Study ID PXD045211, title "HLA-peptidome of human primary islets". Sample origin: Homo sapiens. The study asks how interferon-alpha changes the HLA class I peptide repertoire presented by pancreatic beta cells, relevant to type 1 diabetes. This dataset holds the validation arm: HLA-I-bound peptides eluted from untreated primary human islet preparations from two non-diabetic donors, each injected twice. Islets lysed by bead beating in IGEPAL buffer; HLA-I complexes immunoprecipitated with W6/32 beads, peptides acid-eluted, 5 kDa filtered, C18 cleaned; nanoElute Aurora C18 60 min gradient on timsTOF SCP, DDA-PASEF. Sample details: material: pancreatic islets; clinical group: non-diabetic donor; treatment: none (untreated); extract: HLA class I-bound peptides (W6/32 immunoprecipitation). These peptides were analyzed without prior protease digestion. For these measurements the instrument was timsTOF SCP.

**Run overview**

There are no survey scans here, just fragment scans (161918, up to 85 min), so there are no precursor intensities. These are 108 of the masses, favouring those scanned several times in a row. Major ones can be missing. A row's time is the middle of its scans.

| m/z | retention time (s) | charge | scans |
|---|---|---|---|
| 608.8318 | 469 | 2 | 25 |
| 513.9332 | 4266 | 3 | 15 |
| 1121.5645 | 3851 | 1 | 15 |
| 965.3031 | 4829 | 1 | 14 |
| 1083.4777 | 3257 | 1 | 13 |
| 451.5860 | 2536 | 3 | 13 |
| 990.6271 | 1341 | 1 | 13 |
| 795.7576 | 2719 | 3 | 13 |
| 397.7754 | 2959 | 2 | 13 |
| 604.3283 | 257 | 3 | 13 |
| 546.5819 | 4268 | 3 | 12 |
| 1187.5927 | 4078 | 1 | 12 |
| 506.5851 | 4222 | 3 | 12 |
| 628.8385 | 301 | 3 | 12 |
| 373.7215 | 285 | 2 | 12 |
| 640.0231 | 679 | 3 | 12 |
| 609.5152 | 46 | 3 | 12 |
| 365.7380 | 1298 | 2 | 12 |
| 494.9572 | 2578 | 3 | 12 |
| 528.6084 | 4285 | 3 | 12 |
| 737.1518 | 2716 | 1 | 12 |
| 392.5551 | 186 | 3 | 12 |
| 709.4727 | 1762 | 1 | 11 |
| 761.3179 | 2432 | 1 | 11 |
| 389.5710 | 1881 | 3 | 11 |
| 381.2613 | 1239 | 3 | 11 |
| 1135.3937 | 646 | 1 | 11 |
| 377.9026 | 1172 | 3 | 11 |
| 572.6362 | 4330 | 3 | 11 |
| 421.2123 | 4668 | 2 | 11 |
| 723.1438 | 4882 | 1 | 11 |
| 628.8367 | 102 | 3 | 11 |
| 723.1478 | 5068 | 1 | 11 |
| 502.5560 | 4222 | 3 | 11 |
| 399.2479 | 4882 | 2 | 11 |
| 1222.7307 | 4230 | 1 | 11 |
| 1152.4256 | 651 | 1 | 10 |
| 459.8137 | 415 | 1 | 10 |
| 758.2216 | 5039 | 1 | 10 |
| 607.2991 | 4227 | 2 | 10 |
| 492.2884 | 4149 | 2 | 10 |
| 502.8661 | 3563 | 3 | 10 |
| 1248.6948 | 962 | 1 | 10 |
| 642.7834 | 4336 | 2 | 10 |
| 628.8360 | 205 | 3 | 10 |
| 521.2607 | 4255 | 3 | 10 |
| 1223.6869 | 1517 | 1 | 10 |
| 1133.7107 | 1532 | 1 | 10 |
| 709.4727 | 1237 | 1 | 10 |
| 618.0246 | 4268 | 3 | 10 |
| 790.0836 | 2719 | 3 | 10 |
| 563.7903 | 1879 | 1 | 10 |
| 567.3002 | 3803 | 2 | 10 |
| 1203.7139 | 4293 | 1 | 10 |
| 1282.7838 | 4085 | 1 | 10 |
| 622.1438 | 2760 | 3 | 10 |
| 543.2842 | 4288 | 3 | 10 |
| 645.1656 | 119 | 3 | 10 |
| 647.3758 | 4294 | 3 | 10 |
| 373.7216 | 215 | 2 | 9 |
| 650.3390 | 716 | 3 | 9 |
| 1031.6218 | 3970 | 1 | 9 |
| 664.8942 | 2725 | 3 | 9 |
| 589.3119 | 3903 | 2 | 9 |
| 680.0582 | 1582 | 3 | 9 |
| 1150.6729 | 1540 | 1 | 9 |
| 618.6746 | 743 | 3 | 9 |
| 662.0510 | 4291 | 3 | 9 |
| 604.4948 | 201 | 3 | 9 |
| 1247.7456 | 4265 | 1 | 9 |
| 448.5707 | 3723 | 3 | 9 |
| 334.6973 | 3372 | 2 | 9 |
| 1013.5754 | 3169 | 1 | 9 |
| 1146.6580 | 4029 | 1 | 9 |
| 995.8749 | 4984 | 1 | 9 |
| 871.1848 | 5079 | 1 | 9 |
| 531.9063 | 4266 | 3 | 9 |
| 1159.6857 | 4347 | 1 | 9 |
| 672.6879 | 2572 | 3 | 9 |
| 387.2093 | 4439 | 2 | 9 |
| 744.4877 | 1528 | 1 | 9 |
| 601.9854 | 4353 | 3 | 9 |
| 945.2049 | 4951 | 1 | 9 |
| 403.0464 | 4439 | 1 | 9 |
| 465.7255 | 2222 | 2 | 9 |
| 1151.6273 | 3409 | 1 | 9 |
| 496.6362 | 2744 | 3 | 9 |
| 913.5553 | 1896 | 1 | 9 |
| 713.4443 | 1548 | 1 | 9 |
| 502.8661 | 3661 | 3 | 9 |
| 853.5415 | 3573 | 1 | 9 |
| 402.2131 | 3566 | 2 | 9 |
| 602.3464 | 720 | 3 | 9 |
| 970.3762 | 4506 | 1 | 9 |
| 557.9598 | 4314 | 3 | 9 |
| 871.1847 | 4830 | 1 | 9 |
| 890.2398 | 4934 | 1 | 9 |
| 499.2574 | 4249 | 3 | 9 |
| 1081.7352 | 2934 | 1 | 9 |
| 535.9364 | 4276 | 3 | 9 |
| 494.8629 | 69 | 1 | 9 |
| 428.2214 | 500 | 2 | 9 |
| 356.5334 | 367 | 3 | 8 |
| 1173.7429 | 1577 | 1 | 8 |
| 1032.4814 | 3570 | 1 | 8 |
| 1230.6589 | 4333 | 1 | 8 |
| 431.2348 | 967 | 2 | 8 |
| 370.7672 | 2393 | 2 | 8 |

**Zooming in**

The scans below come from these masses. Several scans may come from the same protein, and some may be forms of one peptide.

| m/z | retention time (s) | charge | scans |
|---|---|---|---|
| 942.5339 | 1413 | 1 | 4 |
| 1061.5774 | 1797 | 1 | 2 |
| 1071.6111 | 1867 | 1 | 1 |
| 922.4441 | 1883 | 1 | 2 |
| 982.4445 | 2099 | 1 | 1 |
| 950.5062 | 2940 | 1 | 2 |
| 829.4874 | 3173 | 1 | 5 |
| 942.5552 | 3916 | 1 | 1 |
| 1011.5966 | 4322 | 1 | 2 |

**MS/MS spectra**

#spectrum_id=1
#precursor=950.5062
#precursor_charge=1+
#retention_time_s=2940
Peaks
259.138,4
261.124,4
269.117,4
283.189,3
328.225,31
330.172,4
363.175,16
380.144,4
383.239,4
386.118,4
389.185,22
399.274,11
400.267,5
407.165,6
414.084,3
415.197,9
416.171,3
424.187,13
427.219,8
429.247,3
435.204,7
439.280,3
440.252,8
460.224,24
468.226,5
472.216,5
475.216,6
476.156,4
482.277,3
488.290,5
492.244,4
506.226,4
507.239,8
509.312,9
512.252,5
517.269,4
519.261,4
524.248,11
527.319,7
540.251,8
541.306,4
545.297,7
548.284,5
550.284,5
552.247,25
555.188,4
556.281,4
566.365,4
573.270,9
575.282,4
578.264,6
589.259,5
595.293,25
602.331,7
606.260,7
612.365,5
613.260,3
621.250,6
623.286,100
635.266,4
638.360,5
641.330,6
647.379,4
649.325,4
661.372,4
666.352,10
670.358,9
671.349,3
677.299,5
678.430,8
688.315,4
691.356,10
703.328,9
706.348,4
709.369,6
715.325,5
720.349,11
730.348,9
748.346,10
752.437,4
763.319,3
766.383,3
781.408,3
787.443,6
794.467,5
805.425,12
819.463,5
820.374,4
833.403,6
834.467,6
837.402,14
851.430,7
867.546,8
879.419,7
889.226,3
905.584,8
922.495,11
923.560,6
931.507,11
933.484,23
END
Candidate: YPYQAPLV, probability 99%
Protein: Putative ATP-dependent RNA helicase DHX57 (DHX57, Q6P158)
Fragment assignments: 328.225: y(3), 527.319: y(5), 787.443: y(7), 261.124: b(2), 424.187: b(3), 552.247: b(4), 623.286: b(5), 720.349: b(6), 833.403: b(7), 606.260: b(5)-NH3, 703.328: b(6)-NH3, 524.248: a(4), 595.293: a(5), 805.425: a(7), 933.484: prec-NH3, 389.185: int PYQ, 460.224: int PYQA, 670.358: int PYQAPL

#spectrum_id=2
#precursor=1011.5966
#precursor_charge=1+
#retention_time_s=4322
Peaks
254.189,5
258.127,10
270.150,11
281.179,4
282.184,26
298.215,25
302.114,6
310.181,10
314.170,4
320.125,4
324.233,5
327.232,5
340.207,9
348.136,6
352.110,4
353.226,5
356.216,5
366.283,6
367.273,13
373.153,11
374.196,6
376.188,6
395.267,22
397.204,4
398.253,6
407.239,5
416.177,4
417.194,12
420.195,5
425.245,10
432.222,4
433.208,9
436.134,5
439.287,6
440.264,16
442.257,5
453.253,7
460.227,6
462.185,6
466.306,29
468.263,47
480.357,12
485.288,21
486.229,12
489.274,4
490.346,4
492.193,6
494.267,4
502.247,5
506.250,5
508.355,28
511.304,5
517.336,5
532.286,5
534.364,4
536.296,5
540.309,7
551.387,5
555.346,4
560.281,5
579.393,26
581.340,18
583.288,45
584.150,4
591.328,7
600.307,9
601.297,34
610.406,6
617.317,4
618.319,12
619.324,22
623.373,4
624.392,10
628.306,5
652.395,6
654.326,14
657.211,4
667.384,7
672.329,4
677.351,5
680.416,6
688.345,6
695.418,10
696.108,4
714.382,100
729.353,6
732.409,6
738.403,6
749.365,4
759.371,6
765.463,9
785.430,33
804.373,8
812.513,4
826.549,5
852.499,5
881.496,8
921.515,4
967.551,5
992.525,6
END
Candidate: ILAPLAWDL, probability 99%
Protein: Nurim (NRM, Q8IXM6)
Fragment assignments: 433.208: y(3), 617.317: y(5), 714.382: y(6), 785.430: y(7), 298.215: b(3), 395.267: b(4), 508.355: b(5), 579.393: b(6), 765.463: b(7), 486.229: y(4)-H2O, 490.346: b(5)-H2O, 367.273: a(4), 480.357: a(5), 551.387: a(6), 282.184: int LAP, 353.226: int APLA, 373.153: int AWD, 468.263: int PLAW, 583.288: int PLAWD

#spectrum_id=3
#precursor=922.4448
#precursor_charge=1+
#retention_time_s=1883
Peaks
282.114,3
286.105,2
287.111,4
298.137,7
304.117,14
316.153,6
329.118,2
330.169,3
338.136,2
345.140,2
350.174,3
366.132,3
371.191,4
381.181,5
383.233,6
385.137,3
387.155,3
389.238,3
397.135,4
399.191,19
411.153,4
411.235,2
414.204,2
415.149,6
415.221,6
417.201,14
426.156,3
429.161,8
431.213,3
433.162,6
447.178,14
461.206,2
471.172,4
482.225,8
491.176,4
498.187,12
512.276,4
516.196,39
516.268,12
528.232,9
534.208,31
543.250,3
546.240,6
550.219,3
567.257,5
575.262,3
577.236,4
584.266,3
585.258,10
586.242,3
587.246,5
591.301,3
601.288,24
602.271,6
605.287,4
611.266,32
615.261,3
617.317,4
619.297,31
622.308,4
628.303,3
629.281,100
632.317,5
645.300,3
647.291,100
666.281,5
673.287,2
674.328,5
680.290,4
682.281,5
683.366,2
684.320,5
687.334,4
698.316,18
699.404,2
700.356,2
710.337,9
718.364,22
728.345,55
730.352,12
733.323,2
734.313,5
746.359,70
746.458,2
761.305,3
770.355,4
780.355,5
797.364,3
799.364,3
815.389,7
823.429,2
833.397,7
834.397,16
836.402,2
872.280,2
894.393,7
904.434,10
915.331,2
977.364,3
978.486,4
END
Candidate: TETDSLVSA, probability 99%
Protein: Segment polarity protein dishevelled homolog DVL-3 (DVL3, Q92997)
Fragment assignments: 389.238: y(4), 591.301: y(6), 447.178: b(4), 534.208: b(5), 647.291: b(6), 746.359: b(7), 833.397: b(8), 674.328: y(7)-H2O, 429.161: b(4)-H2O, 516.196: b(5)-H2O, 629.281: b(6)-H2O, 728.345: b(7)-H2O, 815.389: b(8)-H2O, 619.297: a(6), 718.364: a(7), 904.434: prec-H2O, 286.105: int TDS-H2O, 298.137: int DSL-H2O, 304.117: int TDS, 316.153: int DSL, 415.221: int DSLV, 417.201: int TDSL, 433.162: int ETDS

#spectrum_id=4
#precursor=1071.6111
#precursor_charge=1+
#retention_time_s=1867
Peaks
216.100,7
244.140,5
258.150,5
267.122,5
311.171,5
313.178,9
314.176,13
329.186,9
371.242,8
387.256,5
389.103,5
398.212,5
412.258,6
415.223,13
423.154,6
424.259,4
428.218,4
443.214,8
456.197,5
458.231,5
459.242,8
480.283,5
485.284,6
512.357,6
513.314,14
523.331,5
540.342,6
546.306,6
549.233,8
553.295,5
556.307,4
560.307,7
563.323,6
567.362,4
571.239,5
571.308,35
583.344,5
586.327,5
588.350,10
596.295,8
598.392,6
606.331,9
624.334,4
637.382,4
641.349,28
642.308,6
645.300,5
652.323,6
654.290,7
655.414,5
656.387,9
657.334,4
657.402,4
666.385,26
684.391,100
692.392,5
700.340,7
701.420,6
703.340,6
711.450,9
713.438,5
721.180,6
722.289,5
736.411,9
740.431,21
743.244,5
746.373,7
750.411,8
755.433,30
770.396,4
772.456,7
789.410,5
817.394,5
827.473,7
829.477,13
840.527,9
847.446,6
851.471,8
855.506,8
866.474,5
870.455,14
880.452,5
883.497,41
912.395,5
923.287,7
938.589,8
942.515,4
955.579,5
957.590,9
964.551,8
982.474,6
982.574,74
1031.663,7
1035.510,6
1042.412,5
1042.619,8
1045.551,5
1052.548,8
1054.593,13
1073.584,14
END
Candidate: IEAEKIAQVA, probability 99%
Protein: Erlin-1 (ERLIN1, O75477)
Fragment assignments: 829.477: y(8), 314.176: b(3), 443.214: b(4), 571.308: b(5), 684.391: b(6), 755.433: b(7), 883.497: b(8), 982.574: b(9), 740.431: y(7)-H2O, 553.295: b(5)-H2O, 666.385: b(6)-H2O, 866.474: b(8)-NH3, 964.551: b(9)-H2O, 415.223: a(4), 855.506: a(8), 1054.593: prec-NH3, 258.150: int EK, 311.171: int AEK-H2O, 329.186: int AEK, 412.258: int IAQV, 458.231: int EAEK

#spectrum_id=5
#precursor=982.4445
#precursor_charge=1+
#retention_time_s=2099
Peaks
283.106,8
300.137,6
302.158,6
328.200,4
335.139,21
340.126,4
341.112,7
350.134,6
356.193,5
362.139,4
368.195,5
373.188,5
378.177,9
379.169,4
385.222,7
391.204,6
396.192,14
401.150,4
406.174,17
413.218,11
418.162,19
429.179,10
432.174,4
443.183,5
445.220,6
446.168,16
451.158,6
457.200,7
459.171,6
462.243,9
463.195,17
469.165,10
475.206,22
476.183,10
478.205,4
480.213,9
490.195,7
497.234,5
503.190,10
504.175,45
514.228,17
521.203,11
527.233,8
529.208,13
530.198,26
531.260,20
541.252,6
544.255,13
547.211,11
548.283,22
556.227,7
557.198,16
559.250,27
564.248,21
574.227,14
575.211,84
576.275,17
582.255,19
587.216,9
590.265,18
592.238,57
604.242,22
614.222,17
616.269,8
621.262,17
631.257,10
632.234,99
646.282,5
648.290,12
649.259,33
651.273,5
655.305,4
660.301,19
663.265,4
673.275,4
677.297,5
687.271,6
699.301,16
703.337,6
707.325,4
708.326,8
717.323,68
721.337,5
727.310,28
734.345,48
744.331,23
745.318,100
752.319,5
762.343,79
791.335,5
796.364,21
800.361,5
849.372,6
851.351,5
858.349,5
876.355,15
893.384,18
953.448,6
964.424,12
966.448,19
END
Candidate: GEYGNAGIMA, probability 99%
Protein: Filamin A-interacting protein 1-like (FILIP1L, Q4L180)
Fragment assignments: 391.204: y(4), 462.243: y(5), 576.275: y(6), 796.364: y(8), 350.134: b(3), 521.203: b(5), 592.238: b(6), 649.259: b(7), 762.343: b(8), 893.384: b(9), 373.188: y(4)-H2O, 559.250: y(6)-NH3, 616.269: y(7)-NH3, 503.190: b(5)-H2O, 504.175: b(5)-NH3, 574.227: b(6)-H2O, 575.211: b(6)-NH3, 631.257: b(7)-H2O, 632.234: b(7)-NH3, 744.331: b(8)-H2O, 745.318: b(8)-NH3, 876.355: b(9)-NH3, 564.248: a(6), 621.262: a(7), 734.345: a(8), 964.424: prec-H2O, 302.158: int GIM, 335.139: int YGN, 356.193: int NAGI, 406.174: int YGNA

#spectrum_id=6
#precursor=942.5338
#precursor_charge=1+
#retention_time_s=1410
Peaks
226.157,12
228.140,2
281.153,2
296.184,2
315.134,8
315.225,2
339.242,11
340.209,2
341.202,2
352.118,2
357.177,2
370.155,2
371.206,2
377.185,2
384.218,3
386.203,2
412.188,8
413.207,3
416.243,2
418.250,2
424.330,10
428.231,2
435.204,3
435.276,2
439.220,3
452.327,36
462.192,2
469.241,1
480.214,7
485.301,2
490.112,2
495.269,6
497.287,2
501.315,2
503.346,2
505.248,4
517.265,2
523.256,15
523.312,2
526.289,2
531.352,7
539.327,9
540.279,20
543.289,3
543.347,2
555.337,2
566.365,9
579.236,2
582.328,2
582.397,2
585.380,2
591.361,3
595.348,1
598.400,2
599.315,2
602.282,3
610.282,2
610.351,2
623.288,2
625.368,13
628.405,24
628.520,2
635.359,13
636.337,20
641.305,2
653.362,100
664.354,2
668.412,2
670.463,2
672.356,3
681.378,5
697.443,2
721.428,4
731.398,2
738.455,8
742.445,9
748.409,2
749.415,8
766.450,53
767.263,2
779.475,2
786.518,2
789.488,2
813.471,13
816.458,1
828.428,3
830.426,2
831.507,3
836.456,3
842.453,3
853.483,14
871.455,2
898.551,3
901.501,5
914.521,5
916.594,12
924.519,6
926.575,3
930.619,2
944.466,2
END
Candidate: AENPKLISA, probability 99%
Protein: Putative ATP-dependent RNA helicase DHX57 (DHX57, Q6P158)
Fragment assignments: 531.352: y(5), 628.405: y(6), 742.445: y(7), 315.134: b(3), 412.188: b(4), 540.279: b(5), 653.362: b(6), 766.450: b(7), 853.483: b(8), 523.256: b(5)-NH3, 635.359: b(6)-H2O, 636.337: b(6)-NH3, 749.415: b(7)-NH3, 836.456: b(8)-NH3, 625.368: a(6), 738.455: a(7), 924.519: prec-H2O, 226.157: int PK, 339.242: int PKL, 452.327: int PKLI, 469.241: int ENPK

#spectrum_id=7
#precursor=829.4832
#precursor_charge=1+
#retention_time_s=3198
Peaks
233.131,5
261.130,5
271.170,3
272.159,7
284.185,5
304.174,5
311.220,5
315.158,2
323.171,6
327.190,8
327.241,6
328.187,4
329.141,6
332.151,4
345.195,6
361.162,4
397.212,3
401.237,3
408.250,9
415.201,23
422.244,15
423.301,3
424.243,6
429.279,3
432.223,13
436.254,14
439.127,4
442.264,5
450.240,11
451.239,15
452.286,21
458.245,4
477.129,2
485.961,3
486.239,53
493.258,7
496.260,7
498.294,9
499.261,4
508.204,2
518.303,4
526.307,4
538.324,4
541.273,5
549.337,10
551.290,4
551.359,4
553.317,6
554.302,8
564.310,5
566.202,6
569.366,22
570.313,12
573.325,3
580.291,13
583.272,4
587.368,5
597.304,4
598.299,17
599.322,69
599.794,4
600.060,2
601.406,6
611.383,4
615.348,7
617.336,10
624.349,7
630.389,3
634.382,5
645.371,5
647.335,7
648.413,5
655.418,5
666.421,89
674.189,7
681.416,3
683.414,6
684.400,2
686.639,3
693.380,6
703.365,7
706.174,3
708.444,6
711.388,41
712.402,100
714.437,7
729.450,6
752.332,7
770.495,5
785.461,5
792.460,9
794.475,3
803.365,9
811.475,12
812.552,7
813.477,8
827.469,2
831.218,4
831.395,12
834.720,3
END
Candidate: YPPGAILV, probability 99%
Protein: Putative ATP-dependent RNA helicase DHX57 (DHX57, Q6P158)
Fragment assignments: 569.366: y(6), 666.421: y(7), 261.130: b(2), 415.201: b(4), 486.239: b(5), 599.322: b(6), 712.402: b(7), 233.131: a(2), 458.245: a(5), 811.475: prec-H2O, 323.171: int PPGA, 436.254: int PPGAI, 452.286: int PGAIL, 549.337: int PPGAIL

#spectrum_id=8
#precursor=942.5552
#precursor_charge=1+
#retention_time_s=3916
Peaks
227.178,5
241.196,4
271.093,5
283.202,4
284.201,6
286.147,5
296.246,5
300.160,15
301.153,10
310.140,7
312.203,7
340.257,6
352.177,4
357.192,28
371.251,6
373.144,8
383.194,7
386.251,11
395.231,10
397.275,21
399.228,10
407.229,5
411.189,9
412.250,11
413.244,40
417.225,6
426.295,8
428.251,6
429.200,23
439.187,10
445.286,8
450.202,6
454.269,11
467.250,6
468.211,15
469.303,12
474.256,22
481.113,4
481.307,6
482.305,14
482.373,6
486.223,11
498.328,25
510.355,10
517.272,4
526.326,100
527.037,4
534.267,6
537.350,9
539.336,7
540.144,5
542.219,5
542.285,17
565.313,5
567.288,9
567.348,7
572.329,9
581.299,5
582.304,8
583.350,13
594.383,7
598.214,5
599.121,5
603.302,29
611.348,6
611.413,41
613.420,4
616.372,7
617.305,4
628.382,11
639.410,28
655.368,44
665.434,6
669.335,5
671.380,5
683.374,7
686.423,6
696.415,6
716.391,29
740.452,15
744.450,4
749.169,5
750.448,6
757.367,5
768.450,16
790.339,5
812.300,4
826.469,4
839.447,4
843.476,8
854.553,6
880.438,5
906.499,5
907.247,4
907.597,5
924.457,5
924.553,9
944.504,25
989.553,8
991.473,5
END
Candidate: LLLEGLEGV, probability 80% or LLLEIGEVG, probability 20%
The evidence is split between these peptides.
Protein: Gasdermin-D (GSDMD, P57764), if the peptide is right
Fragment assignments for the first candidate: 474.256: y(5), 603.302: y(6), 716.391: y(7), 227.178: b(2), 340.257: b(3), 469.303: b(4), 526.326: b(5), 639.410: b(6), 768.450: b(7), 399.228: y(4)-H2O, 750.448: b(7)-H2O, 498.328: a(5), 611.413: a(6), 740.452: a(7), 924.553: prec-H2O, 300.160: int LEG, 413.244: int LLEG, 429.200: int EGLE

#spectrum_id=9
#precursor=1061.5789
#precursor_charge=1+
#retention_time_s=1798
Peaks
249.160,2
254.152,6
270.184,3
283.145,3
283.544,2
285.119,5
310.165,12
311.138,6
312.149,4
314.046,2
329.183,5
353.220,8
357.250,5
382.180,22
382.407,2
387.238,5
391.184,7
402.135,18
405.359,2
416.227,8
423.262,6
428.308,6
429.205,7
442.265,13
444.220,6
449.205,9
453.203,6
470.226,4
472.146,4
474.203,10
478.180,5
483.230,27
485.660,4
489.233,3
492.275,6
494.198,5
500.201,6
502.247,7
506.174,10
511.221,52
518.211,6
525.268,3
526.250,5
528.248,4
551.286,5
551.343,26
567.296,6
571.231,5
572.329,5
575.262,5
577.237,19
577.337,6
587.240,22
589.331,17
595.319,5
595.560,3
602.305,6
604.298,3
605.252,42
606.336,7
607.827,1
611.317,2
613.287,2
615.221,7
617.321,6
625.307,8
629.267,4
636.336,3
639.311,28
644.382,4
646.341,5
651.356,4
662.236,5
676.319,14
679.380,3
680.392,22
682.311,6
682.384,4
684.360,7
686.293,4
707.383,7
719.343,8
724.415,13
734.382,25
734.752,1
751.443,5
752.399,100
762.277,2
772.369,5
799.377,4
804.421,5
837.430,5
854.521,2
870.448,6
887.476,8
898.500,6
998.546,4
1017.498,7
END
Candidate: YFAEKLYK, probability 99%
Protein: Annexin A4 (ANXA4, P09525)
Fragment assignments: 310.165: y(2), 423.262: y(3), 551.343: y(4), 680.392: y(5), 751.443: y(6), 898.500: y(7), 311.138: b(2), 382.180: b(3), 511.221: b(4), 639.311: b(5), 752.399: b(6), 734.382: b(6)-H2O, 283.145: a(2), 483.230: a(4), 611.317: a(5), 329.183: int AEK, 442.265: int AEKL

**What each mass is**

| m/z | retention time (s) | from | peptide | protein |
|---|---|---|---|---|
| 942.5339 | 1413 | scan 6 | AENPKLISA | DHX57 |
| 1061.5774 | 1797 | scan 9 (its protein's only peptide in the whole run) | YFAEKLYK | ANXA4 (rests on one peptide) |
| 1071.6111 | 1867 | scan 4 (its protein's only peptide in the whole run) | IEAEKIAQVA | ERLIN1 (rests on one peptide) |
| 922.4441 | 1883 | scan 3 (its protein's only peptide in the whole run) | TETDSLVSA | DVL3 (rests on one peptide) |
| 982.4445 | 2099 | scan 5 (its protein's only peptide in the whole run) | GEYGNAGIMA | FILIP1L (rests on one peptide) |
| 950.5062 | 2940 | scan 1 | YPYQAPLV | DHX57 |
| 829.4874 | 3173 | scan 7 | YPPGAILV | DHX57 |
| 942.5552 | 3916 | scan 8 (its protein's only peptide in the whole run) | LLLEGLEGV (uncertain) | GSDMD, if the peptide is right (rests on one peptide) |
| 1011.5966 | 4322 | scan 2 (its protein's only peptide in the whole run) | ILAPLAWDL | NRM (rests on one peptide) |

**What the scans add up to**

- Scans 1, 6 and 7: 3 peptides of Putative ATP-dependent RNA helicase DHX57 (DHX57, Q6P158). These scans cover residues 365-372, 845-852 and 1207-1215 of its 1386 residues.